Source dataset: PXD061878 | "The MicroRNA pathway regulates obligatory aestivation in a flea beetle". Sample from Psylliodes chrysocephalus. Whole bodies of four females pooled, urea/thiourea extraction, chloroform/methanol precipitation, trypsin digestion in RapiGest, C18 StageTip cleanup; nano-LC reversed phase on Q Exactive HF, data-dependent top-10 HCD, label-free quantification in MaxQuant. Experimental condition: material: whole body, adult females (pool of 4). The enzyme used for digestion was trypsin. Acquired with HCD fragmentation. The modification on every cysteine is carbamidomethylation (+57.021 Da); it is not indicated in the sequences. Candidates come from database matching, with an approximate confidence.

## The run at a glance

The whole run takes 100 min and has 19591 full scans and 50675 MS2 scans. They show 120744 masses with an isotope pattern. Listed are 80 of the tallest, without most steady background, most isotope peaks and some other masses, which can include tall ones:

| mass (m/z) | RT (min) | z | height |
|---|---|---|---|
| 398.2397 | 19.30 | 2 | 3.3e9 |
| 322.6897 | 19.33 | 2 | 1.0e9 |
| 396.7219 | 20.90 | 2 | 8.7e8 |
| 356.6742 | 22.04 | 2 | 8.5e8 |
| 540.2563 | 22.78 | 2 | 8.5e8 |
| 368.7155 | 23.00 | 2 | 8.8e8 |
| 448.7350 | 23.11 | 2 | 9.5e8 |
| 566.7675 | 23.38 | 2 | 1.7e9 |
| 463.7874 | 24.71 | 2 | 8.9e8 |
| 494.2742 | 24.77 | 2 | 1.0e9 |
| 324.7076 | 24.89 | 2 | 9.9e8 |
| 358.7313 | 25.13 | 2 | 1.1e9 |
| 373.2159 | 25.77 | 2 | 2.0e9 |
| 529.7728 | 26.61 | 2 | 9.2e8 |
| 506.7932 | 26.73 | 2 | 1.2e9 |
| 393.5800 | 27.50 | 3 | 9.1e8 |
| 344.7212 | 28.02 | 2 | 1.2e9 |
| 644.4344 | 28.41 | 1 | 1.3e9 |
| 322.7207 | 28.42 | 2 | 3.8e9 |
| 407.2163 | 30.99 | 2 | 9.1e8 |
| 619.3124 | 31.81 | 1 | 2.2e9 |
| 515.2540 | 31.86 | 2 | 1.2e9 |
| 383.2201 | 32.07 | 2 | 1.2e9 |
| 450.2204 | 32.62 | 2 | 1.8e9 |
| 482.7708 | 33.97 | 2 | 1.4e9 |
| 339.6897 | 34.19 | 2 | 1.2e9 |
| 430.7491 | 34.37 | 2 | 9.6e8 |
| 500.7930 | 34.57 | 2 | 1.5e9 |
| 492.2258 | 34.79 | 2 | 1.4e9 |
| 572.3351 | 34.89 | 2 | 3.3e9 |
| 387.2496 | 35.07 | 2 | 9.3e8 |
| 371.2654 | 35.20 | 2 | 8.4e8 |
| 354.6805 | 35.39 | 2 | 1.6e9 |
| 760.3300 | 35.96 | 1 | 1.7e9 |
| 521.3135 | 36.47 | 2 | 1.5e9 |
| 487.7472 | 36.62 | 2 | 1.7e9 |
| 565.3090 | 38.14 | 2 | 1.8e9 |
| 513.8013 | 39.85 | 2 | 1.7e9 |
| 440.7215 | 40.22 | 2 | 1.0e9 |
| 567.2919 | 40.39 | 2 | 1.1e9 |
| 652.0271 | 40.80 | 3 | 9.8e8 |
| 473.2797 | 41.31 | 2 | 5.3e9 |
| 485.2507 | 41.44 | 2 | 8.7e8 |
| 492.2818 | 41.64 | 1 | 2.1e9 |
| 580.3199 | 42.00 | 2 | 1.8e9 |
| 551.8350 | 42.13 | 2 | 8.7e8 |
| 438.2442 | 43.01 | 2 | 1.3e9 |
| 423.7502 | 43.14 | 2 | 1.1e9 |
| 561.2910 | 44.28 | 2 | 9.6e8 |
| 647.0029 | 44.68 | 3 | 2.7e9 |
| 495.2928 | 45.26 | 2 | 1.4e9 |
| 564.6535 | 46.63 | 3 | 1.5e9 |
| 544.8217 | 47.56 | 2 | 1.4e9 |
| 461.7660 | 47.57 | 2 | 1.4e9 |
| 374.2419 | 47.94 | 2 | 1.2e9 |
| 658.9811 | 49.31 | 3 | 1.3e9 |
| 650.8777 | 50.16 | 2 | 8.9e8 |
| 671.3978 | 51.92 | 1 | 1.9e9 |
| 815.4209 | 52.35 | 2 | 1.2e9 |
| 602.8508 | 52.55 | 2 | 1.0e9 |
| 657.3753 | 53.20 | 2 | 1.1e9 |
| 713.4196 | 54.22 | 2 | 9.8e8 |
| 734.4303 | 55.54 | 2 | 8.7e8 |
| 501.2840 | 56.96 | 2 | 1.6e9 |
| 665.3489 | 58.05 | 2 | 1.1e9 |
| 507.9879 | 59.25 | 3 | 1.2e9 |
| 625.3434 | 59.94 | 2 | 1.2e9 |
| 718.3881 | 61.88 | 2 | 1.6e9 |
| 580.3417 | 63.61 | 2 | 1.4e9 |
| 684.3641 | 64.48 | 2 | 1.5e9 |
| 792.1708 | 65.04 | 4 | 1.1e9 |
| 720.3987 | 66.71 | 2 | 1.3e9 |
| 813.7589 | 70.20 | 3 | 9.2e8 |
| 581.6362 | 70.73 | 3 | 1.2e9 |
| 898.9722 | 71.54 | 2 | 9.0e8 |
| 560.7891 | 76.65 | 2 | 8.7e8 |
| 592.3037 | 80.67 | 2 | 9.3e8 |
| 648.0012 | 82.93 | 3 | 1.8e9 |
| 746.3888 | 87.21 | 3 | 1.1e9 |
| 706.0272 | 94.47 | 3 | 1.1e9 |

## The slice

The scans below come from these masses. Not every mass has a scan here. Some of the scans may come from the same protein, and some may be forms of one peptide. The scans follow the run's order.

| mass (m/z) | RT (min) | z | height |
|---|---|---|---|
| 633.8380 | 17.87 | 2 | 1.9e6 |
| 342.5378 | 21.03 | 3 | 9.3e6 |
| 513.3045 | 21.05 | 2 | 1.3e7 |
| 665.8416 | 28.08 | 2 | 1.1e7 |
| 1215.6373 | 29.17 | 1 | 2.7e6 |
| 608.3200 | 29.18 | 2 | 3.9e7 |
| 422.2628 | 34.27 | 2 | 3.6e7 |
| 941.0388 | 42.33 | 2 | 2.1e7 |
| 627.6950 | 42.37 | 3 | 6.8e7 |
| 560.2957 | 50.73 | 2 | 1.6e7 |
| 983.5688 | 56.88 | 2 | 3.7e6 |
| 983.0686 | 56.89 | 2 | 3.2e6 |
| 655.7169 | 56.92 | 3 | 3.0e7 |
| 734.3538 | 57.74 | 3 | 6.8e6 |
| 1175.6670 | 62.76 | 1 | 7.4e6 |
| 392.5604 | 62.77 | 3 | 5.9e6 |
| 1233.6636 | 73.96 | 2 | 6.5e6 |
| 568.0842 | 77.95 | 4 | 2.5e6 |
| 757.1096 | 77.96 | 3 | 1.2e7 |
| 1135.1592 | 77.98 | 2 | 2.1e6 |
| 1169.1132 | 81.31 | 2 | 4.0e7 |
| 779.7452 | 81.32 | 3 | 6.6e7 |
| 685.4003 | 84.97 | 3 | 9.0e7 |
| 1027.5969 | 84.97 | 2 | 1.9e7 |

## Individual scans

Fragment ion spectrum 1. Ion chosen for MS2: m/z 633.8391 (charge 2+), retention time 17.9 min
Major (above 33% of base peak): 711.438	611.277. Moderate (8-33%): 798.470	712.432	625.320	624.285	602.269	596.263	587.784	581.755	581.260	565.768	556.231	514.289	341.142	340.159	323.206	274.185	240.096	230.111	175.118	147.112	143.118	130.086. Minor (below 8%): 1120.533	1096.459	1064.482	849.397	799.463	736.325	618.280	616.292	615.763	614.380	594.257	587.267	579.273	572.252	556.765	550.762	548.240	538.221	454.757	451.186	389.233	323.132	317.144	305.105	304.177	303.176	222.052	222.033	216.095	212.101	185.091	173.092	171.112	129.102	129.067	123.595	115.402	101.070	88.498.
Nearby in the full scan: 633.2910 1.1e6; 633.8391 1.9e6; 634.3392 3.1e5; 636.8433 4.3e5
Identified fragments: y1 +K = 147.112; y3 +LE = 389.233; y5 +PK = 614.380; y6 +P = 711.438; y7 +S = 798.470; y9++ +TQ = 514.289; b2 +(pyro)-QQ = 240.096; b3 +T = 341.142; b5 +QS = 556.231; b10 = 1120.533; y1-H2O = 129.102; y1-NH3 = 130.086; y8-H2O++ = 454.757; b3-H2O = 323.132; b4-H2O = 451.186; b5-H2O = 538.221; a2 = 212.101; prec-NH3++ = 625.320; internal TQS = 317.144; internal PPK = 323.206; imm Q = 101.070
Call: (pyro)-QQTQSPPKLEK
How sure: 0.95
Protein: Fatty acid synthase (PSYICH_LOCUS15116, A0A9P0DBQ1)

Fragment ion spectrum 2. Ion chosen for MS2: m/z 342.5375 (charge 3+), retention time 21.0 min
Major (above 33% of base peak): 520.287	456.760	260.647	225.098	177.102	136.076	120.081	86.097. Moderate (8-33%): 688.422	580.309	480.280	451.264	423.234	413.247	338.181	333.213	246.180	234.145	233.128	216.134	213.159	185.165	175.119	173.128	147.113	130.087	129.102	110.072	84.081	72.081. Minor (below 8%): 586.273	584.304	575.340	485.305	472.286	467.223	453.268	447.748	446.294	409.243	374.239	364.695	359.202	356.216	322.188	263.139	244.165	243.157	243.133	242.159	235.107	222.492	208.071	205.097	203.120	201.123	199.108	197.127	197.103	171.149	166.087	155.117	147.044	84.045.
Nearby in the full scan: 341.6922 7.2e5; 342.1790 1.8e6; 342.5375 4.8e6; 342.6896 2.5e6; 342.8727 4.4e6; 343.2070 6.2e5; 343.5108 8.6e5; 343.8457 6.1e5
Identified fragments: y1 +K = 147.113; y2 +S = 234.145; y3 +V = 333.213; y4 +I = 446.294; y5 +E = 575.340; y6 +L = 688.422; y7++ +H = 413.247; y8++ +S = 456.760; b2 +LS = 201.123; b3 +H = 338.181; b4 +L = 451.264; b5 +E = 580.309; y1-H2O = 129.102; y1-NH3 = 130.087; y2-H2O = 216.134; a2 = 173.128; internal LEI = 356.216; internal SHLE = 467.223; imm V = 72.081; imm E-H2O = 84.045; imm K-NH3 = 84.081; imm L/I = 86.097; imm H = 110.072
Call: LSHLEIVSK
How sure: 0.99
Protein: Fatty acid synthase (PSYICH_LOCUS15116, A0A9P0DBQ1)

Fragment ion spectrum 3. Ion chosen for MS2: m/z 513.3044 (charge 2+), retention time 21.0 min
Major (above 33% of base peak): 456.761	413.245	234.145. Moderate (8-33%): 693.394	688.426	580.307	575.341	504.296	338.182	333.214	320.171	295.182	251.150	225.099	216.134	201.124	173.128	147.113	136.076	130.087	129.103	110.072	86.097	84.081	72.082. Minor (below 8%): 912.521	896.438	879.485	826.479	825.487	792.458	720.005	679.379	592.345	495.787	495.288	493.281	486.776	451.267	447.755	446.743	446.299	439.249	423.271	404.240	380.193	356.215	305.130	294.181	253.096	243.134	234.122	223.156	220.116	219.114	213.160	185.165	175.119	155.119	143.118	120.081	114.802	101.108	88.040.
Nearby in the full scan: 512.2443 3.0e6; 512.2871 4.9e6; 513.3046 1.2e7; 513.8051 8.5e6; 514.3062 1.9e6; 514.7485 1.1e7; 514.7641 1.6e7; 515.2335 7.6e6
The same neutral mass as scan 2, in a different charge state and at about the same time. Recurring here: that scan's y1, y2, y3, y4, y5, y6, y7++ and y8++.
Identified fragments: y1 +K = 147.113; y2 +S = 234.145; y3 +V = 333.214; y4 +I = 446.299; y5 +E = 575.341; y6 +L = 688.426; y7 +H = 825.487; y7++ = 413.245; y8 +S = 912.521; y8++ = 456.761; b2 +LS = 201.124; b3 +H = 338.182; b4 +L = 451.267; b5 +E = 580.307; b6 +I = 693.394; b7 +V = 792.458; b8 +S = 879.485; y1-H2O = 129.103; y1-NH3 = 130.087; y2-H2O = 216.134; y7-H2O++ = 404.240; y8-H2O++ = 447.755; b3-H2O = 320.171; a2 = 173.128; a4 = 423.271; prec-H2O++ = 504.296; internal IV-CO = 185.165; internal IV = 213.160; internal HL-CO = 223.156; internal SH = 225.099; internal LE = 243.134; internal HL = 251.150; internal LEI = 356.215; internal HLE = 380.193; internal HLEI = 493.281; imm V = 72.082; imm K-NH3 = 84.081; imm L/I = 86.097; imm K = 101.108; imm H = 110.072
Call: LSHLEIVSK
How sure: 0.99
Protein: Fatty acid synthase (PSYICH_LOCUS15116, A0A9P0DBQ1)

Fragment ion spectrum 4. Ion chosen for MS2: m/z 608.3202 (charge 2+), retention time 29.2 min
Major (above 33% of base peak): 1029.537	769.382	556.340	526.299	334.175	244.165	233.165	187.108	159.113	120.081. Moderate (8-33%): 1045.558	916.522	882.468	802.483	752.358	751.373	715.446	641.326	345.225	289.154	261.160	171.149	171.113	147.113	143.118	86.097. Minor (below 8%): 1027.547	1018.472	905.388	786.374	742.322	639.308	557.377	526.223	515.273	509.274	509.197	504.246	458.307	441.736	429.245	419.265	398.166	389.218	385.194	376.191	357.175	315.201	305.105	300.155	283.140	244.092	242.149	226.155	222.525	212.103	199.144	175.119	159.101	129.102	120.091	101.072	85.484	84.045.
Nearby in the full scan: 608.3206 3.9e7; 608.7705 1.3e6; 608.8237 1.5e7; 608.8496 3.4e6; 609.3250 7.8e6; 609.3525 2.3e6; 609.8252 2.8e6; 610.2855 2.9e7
Identified fragments: y1 +K = 147.113; y2 +P = 244.165; y3 +A = 315.201; y4 +N = 429.245; y5 +P = 526.299; y6 +D = 641.326; y7 +Q = 769.382; y7++ = 385.194; y8 +I = 882.468; y8++ = 441.736; y9 +F = 1029.537; y9++ = 515.273; b2 +SV = 187.108; b3 +F = 334.175; y1-H2O = 129.102; y2-H2O = 226.155; y5-NH3 = 509.274; y7-H2O = 751.373; y7-NH3 = 752.358; y7-H2O++ = 376.191; a2 = 159.113; internal PN = 212.103; internal FI-CO = 233.165; internal IQ = 242.149; internal QD = 244.092; internal FI = 261.160; internal PNA = 283.140; internal IQD = 357.175; internal FIQ = 389.218; internal DPNA = 398.166; internal FIQD = 504.246; imm Q-NH3 = 84.045; imm L/I = 86.097; imm Q = 101.072; imm F = 120.081
Call: SVFIQDPNAPK
How sure: 0.99
Protein: Fatty acid synthase (PSYICH_LOCUS15116, A0A9P0DBQ1)

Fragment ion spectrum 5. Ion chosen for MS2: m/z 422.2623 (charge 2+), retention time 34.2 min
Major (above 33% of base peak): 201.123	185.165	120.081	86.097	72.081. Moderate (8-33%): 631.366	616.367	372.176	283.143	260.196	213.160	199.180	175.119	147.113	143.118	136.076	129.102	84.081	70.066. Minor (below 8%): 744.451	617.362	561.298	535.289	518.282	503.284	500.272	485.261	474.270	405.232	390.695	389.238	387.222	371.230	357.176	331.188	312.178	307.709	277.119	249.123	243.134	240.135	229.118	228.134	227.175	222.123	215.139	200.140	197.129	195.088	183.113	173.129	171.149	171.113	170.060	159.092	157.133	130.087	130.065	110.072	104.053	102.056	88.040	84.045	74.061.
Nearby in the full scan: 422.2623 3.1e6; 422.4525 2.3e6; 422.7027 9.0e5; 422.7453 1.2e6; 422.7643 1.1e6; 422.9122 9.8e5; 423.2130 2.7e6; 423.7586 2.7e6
Identified fragments: y1 +K = 147.113; y2 +L = 260.196; y3 +E = 389.238; y4 +E = 518.282; y5 +L = 631.366; y6 +L = 744.451; b2 +VL = 213.160; y1-H2O = 129.102; y1-NH3 = 130.087; y3-H2O = 371.230; y4-H2O = 500.272; a2 = 185.165; internal LL-CO = 199.180; internal LE-CO = 215.139; internal LL = 227.175; internal LE = 243.134; internal LEE = 372.176; internal LLEE = 485.261; imm V = 72.081; imm E-H2O = 84.045; imm K-NH3 = 84.081; imm L/I = 86.097; imm E = 102.056
Call: VLLEELK
How sure: 0.99
Protein: Fatty acid synthase (PSYICH_LOCUS15116, A0A9P0DBQ1)

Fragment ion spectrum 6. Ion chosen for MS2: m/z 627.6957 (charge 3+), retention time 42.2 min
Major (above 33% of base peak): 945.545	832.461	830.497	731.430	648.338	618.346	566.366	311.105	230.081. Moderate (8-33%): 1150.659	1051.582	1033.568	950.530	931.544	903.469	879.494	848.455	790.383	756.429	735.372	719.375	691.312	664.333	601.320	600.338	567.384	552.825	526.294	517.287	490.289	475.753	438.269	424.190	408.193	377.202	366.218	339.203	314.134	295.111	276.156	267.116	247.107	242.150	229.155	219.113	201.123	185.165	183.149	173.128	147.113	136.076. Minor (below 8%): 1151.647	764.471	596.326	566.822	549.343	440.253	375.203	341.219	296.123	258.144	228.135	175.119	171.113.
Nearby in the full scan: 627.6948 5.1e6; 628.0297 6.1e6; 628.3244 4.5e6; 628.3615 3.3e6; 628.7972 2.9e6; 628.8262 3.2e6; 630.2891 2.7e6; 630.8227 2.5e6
Identified fragments: y1 +K = 147.113; y2 +E = 276.156; y3 +T = 377.202; y4 +I = 490.289; y5 +Q = 618.346; y6 +I = 731.430; y6++ = 366.218; y7 +V = 830.497; y8 +T = 931.544; b5 = 566.366; b7 +PT = 764.471; b8 +D = 879.494; b8++ = 440.253; b9 +A = 950.530; b10 +T = 1051.582; b10++ = 526.294; b11 +V = 1150.659; y2-H2O = 258.144; y5-H2O = 600.338; y5-NH3 = 601.320; b5-NH3 = 549.343; b10-H2O = 1033.568; b10-H2O++ = 517.287; b11-H2O++ = 566.822; internal TV-CO = 173.128; internal TV = 201.123; internal QV = 228.135; internal IQ = 242.150; internal PTD-H2O = 296.123; internal PTD = 314.134; internal PIQ = 339.203; internal IQV = 341.219; internal PIQV = 438.269
Call: KPIQVPTDATVIQITEK
How sure: 0.99
Protein: Fatty acid synthase (PSYICH_LOCUS15116, A0A9P0DBQ1)
Apparently also in the isolation window: YM(ox)ILAPATMTK/2 at m/z 628.32, with b2 = 311.105; b3 = 424.190; y6 = 648.338; y7 = 719.375; y8 = 832.461; y9 = 945.545

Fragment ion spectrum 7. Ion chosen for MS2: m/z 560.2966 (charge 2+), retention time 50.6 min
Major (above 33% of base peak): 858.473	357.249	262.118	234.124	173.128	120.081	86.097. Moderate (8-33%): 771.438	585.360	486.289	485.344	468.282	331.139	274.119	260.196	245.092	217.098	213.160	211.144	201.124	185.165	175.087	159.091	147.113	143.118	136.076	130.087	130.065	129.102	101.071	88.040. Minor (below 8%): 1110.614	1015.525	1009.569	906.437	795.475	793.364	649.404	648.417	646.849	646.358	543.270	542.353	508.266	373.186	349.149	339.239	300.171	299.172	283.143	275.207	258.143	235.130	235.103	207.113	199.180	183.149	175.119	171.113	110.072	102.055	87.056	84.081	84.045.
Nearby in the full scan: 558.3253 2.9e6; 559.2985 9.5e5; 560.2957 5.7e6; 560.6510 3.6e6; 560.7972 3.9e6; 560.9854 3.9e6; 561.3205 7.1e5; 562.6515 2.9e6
Identified fragments: y1 +K = 147.113; y2 +L = 260.196; y3 +P = 357.249; y4 +E = 486.289; y5 +V = 585.360; y6 +W = 771.438; y7 +S = 858.473; b2 +NF = 262.118; b3 +S = 349.149; y1-H2O = 129.102; y1-NH3 = 130.087; y3-H2O = 339.239; y4-H2O = 468.282; b2-NH3 = 245.092; b3-H2O = 331.139; a1 = 87.056; a2 = 234.124; internal PL-CO = 183.149; internal PL = 211.144; internal SW = 274.119; internal SWV = 373.186; imm E-H2O = 84.045; imm K-NH3 = 84.081; imm L/I = 86.097; imm E = 102.055; imm F = 120.081; imm W = 159.091
Call: NFSWVEPLK
How sure: 0.99
Protein: Fatty acid synthase (PSYICH_LOCUS15116, A0A9P0DBQ1)
Apparently also in the isolation window: SLGLQATDVFYPIKK/3 at m/z 560.65, with b2 = 201.124; b3 = 258.143; y2 = 275.207; y4 = 485.344; y6 = 795.475; y8 = 1009.569; y9 = 1110.614

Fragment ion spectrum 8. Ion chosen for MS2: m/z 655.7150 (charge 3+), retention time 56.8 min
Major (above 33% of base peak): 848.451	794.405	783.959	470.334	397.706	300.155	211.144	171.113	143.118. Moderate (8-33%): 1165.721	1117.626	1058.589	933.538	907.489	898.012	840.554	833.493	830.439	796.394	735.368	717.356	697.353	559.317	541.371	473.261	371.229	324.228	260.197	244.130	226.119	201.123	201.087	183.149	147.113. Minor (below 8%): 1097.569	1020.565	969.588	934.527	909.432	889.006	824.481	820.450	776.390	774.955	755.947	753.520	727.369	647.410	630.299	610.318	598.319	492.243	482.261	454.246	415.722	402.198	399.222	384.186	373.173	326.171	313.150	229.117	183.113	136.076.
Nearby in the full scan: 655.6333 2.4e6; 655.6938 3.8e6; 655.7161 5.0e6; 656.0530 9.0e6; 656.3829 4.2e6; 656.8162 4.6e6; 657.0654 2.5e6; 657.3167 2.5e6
Identified fragments: y1 +K = 147.113; y2 +I = 260.197; y4 +PL = 470.334; y5 +A = 541.371; y7 +VL = 753.520; y8 +S = 840.554; y11 +PVE = 1165.721; y12++ +K = 647.410; y15++ +GTD = 783.959; y16++ +V = 833.493; y17++ +E = 898.012; y18++ +A = 933.538; b2 +VA = 171.113; b3 +E = 300.155; b4 +V = 399.222; y15-H2O++ = 774.955; y16-H2O++ = 824.481; y17-H2O++ = 889.006; a2 = 143.118; a4 = 371.229; internal PL-CO = 183.149; internal AE = 201.087; internal EV-CO = 201.123; internal PL = 211.144; internal EV = 229.117; internal DK = 244.130; internal PLI = 324.228; internal PVE = 326.171; internal VGTD = 373.173; internal GTDK = 402.198
Call: VAEVGTDKPVESVLAPLIK
How sure: 0.99
Protein: Fatty acid synthase (PSYICH_LOCUS15116, A0A9P0DBQ1)

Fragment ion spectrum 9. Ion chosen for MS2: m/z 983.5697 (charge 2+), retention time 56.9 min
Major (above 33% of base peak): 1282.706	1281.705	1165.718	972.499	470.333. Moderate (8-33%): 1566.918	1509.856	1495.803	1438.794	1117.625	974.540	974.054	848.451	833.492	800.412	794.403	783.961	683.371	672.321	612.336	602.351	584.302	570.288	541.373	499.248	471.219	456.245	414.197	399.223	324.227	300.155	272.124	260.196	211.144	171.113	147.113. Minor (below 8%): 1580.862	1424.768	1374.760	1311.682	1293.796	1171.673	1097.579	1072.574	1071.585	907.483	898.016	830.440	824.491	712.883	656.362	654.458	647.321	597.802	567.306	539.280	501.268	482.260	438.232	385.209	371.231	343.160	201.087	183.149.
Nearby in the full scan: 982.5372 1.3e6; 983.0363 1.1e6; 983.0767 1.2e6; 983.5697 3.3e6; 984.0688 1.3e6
Identified fragments: y1 +K = 147.113; y2 +I = 260.196; y4 +PL = 470.333; y5 +A = 541.373; y6 +L = 654.458; y11 = 1165.718; y12 +K = 1293.796; y15 +GTD = 1566.918; y15++ = 783.961; y16++ +V = 833.492; y17++ +E = 898.016; b2 +VA = 171.113; b3 +E = 300.155; b4 +V = 399.223; b5 +G = 456.245; b7 +TD = 672.321; b8 +K = 800.412; b13 = 1311.682; b14 +L = 1424.768; b14++ = 712.883; b15 +A = 1495.803; y16-H2O++ = 824.491; b5-H2O = 438.232; b6-H2O = 539.280; b12-H2O++ = 597.802; a4 = 371.231; prec-H2O++ = 974.054; prec-NH3++ = 974.540; internal PL-CO = 183.149; internal AE = 201.087; internal PL = 211.144; internal PLI = 324.227
Call: VAEVGTDKPVESVLAPLIK selected as M+1
How sure: 0.99
Protein: Fatty acid synthase (PSYICH_LOCUS15116, A0A9P0DBQ1)

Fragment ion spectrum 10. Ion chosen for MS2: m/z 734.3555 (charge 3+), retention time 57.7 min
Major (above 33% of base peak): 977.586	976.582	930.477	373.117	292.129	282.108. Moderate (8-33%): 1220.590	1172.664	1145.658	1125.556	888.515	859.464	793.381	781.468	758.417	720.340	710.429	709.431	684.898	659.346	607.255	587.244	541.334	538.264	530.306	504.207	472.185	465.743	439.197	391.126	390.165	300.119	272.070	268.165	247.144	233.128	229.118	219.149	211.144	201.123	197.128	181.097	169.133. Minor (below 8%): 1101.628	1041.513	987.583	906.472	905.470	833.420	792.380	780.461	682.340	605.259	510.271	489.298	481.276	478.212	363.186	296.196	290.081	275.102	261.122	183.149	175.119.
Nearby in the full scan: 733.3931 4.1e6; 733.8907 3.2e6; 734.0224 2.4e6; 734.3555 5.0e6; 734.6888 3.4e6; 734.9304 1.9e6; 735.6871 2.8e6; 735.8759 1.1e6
Identified fragments: y3 +SEK = 363.186; y4 +D = 478.212; y5 +E = 607.255; y6 +I = 720.340; y7 +L = 833.420; y8 +P = 930.477; y8++ = 465.743; b2 +YQ = 292.129; b3 +F = 439.197; b4 +V = 538.264; y9-NH3 = 1041.513; b2-NH3 = 275.102; a4 = 510.271; internal PYE = 390.165; internal PYEN = 504.207; internal PYENT = 605.259
Call: YQFVPYENTQPLIEDSEK selected as M+1
How sure: 0.98
Protein: Fatty acid synthase (PSYICH_LOCUS15116, A0A9P0DBQ1)

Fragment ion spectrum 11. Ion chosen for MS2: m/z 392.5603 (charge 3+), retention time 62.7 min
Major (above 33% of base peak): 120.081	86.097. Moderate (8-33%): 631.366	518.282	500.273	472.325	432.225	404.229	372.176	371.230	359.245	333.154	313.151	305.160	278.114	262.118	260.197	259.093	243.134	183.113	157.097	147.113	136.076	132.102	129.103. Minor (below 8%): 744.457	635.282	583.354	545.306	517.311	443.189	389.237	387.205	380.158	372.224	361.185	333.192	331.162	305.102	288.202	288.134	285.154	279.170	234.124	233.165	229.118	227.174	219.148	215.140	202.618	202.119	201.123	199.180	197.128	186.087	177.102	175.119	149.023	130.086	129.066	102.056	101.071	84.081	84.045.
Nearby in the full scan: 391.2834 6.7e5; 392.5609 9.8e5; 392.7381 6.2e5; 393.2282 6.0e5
Relative to scan 5, this peptide measures about 332.15 Da heavier. The peaks in common include that scan's y1, y2, y3, y4 and y5. Moved by the same mass: scan 5's b2 to 545.306 (b6 here).
Identified fragments: y1 +K = 147.113; y2 +L = 260.197; y3 +E = 389.237; y4 +E = 518.282; y5 +L = 631.366; b2 +AG = 129.066; b3 +G = 186.087; b4 +F = 333.154; b5 +V = 432.225; b6 +L = 545.306; y1-H2O = 129.103; y1-NH3 = 130.086; y3-H2O = 371.230; y4-H2O = 500.273; a2 = 101.071; a4 = 305.160; a5 = 404.229; a6 = 517.311; internal LL-CO = 199.180; internal LE-CO = 215.140; internal LL = 227.174; internal LE = 243.134; internal EE = 259.093; internal GGF = 262.118; internal GGFV = 361.185; internal LEE = 372.176; imm E-H2O = 84.045; imm K-NH3 = 84.081; imm L/I = 86.097; imm E = 102.056; imm F = 120.081
Call: AGGFVLLEELK
How sure: 0.99
Protein: Fatty acid synthase (PSYICH_LOCUS15116, A0A9P0DBQ1)

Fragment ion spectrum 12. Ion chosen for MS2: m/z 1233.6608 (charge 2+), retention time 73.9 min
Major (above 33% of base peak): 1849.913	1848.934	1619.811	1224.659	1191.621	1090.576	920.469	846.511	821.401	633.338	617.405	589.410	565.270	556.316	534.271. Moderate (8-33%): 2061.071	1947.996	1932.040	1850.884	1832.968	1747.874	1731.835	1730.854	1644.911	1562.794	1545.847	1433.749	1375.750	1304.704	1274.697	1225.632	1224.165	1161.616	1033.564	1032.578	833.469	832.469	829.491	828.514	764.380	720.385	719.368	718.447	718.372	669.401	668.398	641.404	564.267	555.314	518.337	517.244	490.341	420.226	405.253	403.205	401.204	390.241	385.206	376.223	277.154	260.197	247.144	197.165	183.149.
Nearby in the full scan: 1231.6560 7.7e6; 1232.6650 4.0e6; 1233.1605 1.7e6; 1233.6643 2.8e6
Identified fragments: y2 +LK = 260.197; y3 +C = 420.226; y4 +N = 534.271; y5 +V = 633.338; y6 +M = 764.380; y7 +G = 821.401; y8 +V = 920.469; y9 +L = 1033.564; y10 +G = 1090.576; y11 +T = 1191.621; y12 +L = 1304.704; y13 +E = 1433.749; y14 +E = 1562.794; y15 +G = 1619.811; y16 +Q = 1747.874; y17 +T = 1848.934; y18 +V = 1947.996; y19 +L = 2061.071; b3 +KIY = 405.253; b4 +L = 518.337; b5 +V = 617.405; b6 +T = 718.447; b7 +Q = 846.511; b9 +GE = 1032.578; b10 +E = 1161.616; b11 +L = 1274.697; b12 +T = 1375.750; b14 +GL = 1545.847; b15 +V = 1644.911; b17 +GM = 1832.968; b18 +V = 1932.040; y3-NH3 = 403.205; y4-NH3 = 517.244; y16-NH3 = 1730.854; b7-NH3 = 829.491; a4 = 490.341; a5 = 589.410; prec-H2O++ = 1224.165; prec-NH3++ = 1224.659; internal IY = 277.154; internal YLV = 376.223; internal IYL = 390.241; internal ELTG = 401.204
Call: KIYLVTQGEELTGLVGMVNCLK selected as M+1
How sure: 0.99
Protein: Fatty acid synthase (PSYICH_LOCUS15116, A0A9P0DBQ1)

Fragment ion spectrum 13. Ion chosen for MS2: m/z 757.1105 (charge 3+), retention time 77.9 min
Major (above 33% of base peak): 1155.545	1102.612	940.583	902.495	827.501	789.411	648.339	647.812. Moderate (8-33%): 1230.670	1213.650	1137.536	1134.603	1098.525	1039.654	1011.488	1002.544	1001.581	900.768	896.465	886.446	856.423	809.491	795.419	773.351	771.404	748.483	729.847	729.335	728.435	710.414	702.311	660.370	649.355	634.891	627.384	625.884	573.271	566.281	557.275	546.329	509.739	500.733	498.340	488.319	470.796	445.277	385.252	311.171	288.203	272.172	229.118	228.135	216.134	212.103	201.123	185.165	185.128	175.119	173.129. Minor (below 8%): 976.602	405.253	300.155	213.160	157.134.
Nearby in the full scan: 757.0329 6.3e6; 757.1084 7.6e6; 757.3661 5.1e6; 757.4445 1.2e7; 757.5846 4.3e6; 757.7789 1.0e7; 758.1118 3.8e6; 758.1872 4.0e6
Identified fragments: y5 = 445.277; y6 +T = 546.329; y7 +N = 660.370; y8 +E = 789.411; y9 +I = 902.495; y11 +TV = 1102.612; y12 +Q = 1230.670; b2 +SK = 216.134; b6 = 627.384; b7 +T = 728.435; b8 +V = 827.501; b9 +I = 940.583; b9++ = 470.796; b10 +V = 1039.654; y8-H2O = 771.404; y12-NH3 = 1213.650; b7-H2O = 710.414; b8-H2O = 809.491; b8-H2O++ = 405.253; b12-H2O++ = 625.884; internal AL-CO = 157.134; internal TV-CO = 173.129; internal AL = 185.128; internal VI-CO = 185.165; internal TV = 201.123; internal VI = 213.160; internal VQ = 228.135
Call: SKVQALTVIVQTVIENTGGALK
How sure: 0.99
Protein: Fatty acid synthase (PSYICH_LOCUS15116, A0A9P0DBQ1)

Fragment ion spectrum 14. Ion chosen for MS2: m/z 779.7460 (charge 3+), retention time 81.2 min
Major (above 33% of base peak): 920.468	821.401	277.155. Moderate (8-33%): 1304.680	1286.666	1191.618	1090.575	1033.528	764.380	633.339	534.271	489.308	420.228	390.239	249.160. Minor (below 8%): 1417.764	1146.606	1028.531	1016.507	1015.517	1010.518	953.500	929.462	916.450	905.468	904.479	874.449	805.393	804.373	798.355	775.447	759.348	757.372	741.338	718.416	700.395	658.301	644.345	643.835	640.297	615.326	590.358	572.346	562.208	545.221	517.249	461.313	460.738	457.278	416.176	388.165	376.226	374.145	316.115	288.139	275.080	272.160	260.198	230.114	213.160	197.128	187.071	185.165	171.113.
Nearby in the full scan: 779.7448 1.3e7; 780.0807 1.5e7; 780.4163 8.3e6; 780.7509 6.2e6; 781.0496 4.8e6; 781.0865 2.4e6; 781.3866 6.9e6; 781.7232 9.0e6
Identified fragments: y2 +LK = 260.198; y3 +C = 420.228; y4 +N = 534.271; y5 +V = 633.339; y6 +M = 764.380; y7 +G = 821.401; y8 +V = 920.468; y8++ = 460.738; y10 +GL = 1090.575; y11 +T = 1191.618; y16++ = 874.449; b2 +IY = 277.155; b3 +L = 390.239; b4 +V = 489.308; b5 +T = 590.358; b6 +Q = 718.416; b8 +GE = 904.479; b9 +E = 1033.528; b10 +L = 1146.606; b12 +TG = 1304.680; b13 +L = 1417.764; y4-NH3 = 517.249; y7-NH3 = 804.373; y12-NH3++ = 644.345; y17-NH3++ = 916.450; b5-H2O = 572.346; b9-H2O = 1015.517; b12-H2O = 1286.666; a2 = 249.160; a4 = 461.313; internal GL = 171.113; internal LV-CO = 185.165; internal GE = 187.071; internal LV = 213.160; internal TQ = 230.114; internal LTG = 272.160; internal NC = 275.080; internal VGM = 288.139; internal GEE = 316.115; internal YLV = 376.226; internal NCL = 388.165; internal TQGE = 416.176
Call: IYLVTQGEELTGLVGMVNCLK
How sure: 0.99
Protein: Fatty acid synthase (PSYICH_LOCUS15116, A0A9P0DBQ1)

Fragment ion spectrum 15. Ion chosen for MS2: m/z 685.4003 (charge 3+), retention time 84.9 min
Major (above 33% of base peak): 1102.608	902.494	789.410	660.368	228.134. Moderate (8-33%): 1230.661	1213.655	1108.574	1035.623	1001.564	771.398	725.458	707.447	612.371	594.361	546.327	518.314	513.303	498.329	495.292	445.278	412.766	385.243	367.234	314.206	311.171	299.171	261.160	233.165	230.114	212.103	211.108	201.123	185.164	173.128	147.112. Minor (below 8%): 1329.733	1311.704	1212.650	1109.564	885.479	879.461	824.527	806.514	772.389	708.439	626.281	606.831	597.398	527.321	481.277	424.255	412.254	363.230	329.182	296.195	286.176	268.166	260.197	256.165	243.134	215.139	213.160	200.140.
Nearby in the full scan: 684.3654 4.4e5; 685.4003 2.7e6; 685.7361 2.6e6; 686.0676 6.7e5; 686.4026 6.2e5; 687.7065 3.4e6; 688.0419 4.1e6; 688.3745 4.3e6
Against scan 13, the neutral mass is about 215.13 Da lighter. Recurring here: that scan's y5, y6, y7, y8, y9, y11 and y12. Shifted by that mass: that scan's b6 to 412.254 (b4 here), b7 to 513.303 (b5 here), b8 to 612.371 (b6 here), b9 to 725.458 (b7 here), b10 to 824.527 (b8 here).
Identified fragments: y1 +K = 147.112; y2 +L = 260.197; y5 +GGA = 445.278; y6 +T = 546.327; y7 +N = 660.368; y8 +E = 789.410; y9 +I = 902.494; y10 +V = 1001.564; y11 +T = 1102.608; y12 +Q = 1230.661; y13 +V = 1329.733; b2 +VQ = 228.134; b3 +A = 299.171; b4 +L = 412.254; b5 +T = 513.303; b6 +V = 612.371; b7 +I = 725.458; b8 +V = 824.527; y3-NH3 = 314.206; y8-H2O = 771.398; y8-NH3 = 772.389; y12-H2O = 1212.650; y12-NH3 = 1213.655; y12-H2O++ = 606.831; b2-NH3 = 211.108; b5-H2O = 495.292; b6-H2O = 594.361; b7-H2O = 707.447; b8-H2O = 806.514; b10-H2O = 1035.623; a2 = 200.140; internal TV-CO = 173.128; internal VI-CO = 185.164; internal TV = 201.123; internal QT-H2O = 212.103; internal VI = 213.160; internal LT = 215.139; internal QT = 230.114; internal IE = 243.134; internal ALT-H2O = 268.166; internal ALT = 286.176; internal VQT-H2O = 311.171; internal VQT = 329.182; internal ALTV = 385.243
Call: VQALTVIVQTVIENTGGALK
How sure: 0.99
Protein: Fatty acid synthase (PSYICH_LOCUS15116, A0A9P0DBQ1)

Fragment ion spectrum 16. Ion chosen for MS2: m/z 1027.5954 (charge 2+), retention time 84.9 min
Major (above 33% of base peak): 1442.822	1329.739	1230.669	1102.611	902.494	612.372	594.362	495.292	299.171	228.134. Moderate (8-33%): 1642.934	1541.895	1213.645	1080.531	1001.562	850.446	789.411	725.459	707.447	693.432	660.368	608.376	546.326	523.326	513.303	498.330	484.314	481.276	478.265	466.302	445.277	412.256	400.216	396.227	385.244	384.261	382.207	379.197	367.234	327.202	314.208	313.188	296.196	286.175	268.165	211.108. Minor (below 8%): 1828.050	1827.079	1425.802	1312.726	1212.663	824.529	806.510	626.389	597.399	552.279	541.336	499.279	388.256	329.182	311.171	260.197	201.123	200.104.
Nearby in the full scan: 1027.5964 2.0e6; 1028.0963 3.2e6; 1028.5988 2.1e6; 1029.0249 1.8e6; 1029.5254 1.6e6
The same neutral mass as scan 15, at another charge and at about the same time. Recurring here: that scan's y6, y7, y8, y9, y10, y11, y12 and y13.
Identified fragments: y2 +LK = 260.197; y4 +GA = 388.256; y5 +G = 445.277; y6 +T = 546.326; y7 +N = 660.368; y8 +E = 789.411; y9 +I = 902.494; y10 +V = 1001.562; y11 +T = 1102.611; y12 +Q = 1230.669; y13 +V = 1329.739; y14 +I = 1442.822; y15 +V = 1541.895; y16 +T = 1642.934; b2 +VQ = 228.134; b3 +A = 299.171; b4 +L = 412.256; b5 +T = 513.303; b6 +V = 612.372; b7 +I = 725.459; b8 +V = 824.529; y3-NH3 = 314.208; y12-H2O = 1212.663; y12-NH3 = 1213.645; y14-NH3 = 1425.802; b2-NH3 = 211.108; b5-H2O = 495.292; b6-H2O = 594.362; b7-H2O = 707.447; b8-H2O = 806.510; a4 = 384.261; internal QA = 200.104; internal TV = 201.123; internal ALT-H2O = 268.165; internal ALT = 286.175; internal VQT-H2O = 311.171; internal QAL = 313.188; internal VQT = 329.182; internal ALTV = 385.244
Call: VQALTVIVQTVIENTGGALK
How sure: 0.99
Protein: Fatty acid synthase (PSYICH_LOCUS15116, A0A9P0DBQ1)

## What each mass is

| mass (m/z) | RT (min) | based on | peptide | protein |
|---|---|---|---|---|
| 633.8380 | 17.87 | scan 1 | (pyro)-QQTQSPPKLEK | Fatty acid synthase (A0A9P0DBQ1) |
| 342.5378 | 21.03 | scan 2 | LSHLEIVSK | Fatty acid synthase (A0A9P0DBQ1) |
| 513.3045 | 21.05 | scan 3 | LSHLEIVSK | Fatty acid synthase (A0A9P0DBQ1) |
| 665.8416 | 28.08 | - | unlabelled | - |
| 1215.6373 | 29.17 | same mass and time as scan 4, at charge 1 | SVFIQDPNAPK | Fatty acid synthase (A0A9P0DBQ1) |
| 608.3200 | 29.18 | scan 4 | SVFIQDPNAPK | Fatty acid synthase (A0A9P0DBQ1) |
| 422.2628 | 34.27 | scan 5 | VLLEELK | Fatty acid synthase (A0A9P0DBQ1) |
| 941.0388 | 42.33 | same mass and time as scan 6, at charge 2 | KPIQVPTDATVIQITEK | Fatty acid synthase (A0A9P0DBQ1) |
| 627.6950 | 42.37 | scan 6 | KPIQVPTDATVIQITEK | Fatty acid synthase (A0A9P0DBQ1) |
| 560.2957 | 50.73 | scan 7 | NFSWVEPLK | Fatty acid synthase (A0A9P0DBQ1) |
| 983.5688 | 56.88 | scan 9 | VAEVGTDKPVESVLAPLIK selected as M+1 | Fatty acid synthase (A0A9P0DBQ1) |
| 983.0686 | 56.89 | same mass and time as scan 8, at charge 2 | VAEVGTDKPVESVLAPLIK | Fatty acid synthase (A0A9P0DBQ1) |
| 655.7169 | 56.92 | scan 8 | VAEVGTDKPVESVLAPLIK | Fatty acid synthase (A0A9P0DBQ1) |
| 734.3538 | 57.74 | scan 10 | YQFVPYENTQPLIEDSEK selected as M+1 | Fatty acid synthase (A0A9P0DBQ1) |
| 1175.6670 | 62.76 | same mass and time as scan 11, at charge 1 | AGGFVLLEELK | Fatty acid synthase (A0A9P0DBQ1) |
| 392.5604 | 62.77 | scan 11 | AGGFVLLEELK | Fatty acid synthase (A0A9P0DBQ1) |
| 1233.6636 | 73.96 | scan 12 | KIYLVTQGEELTGLVGMVNCLK selected as M+1 | Fatty acid synthase (A0A9P0DBQ1) |
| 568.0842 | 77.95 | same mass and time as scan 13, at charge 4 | SKVQALTVIVQTVIENTGGALK | Fatty acid synthase (A0A9P0DBQ1) |
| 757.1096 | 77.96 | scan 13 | SKVQALTVIVQTVIENTGGALK | Fatty acid synthase (A0A9P0DBQ1) |
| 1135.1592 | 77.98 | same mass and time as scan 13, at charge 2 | SKVQALTVIVQTVIENTGGALK | Fatty acid synthase (A0A9P0DBQ1) |
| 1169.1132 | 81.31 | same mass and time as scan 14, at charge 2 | IYLVTQGEELTGLVGMVNCLK | Fatty acid synthase (A0A9P0DBQ1) |
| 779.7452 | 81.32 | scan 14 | IYLVTQGEELTGLVGMVNCLK | Fatty acid synthase (A0A9P0DBQ1) |
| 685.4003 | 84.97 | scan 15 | VQALTVIVQTVIENTGGALK | Fatty acid synthase (A0A9P0DBQ1) |
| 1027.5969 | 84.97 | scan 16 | VQALTVIVQTVIENTGGALK | Fatty acid synthase (A0A9P0DBQ1) |

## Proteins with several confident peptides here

- Scans 1, 2, 3, 4, 5, 6, 7, 8, 9, 10, 11, 12, 13, 14, 15 and 16: 13 peptides of Fatty acid synthase (PSYICH_LOCUS15116, A0A9P0DBQ1). These scans cover residues 1115-1165, 1168-1186, 1259-1269, 1277-1285, 1298-1323, 1335-1356 and 1366-1376 of its 2380 residues.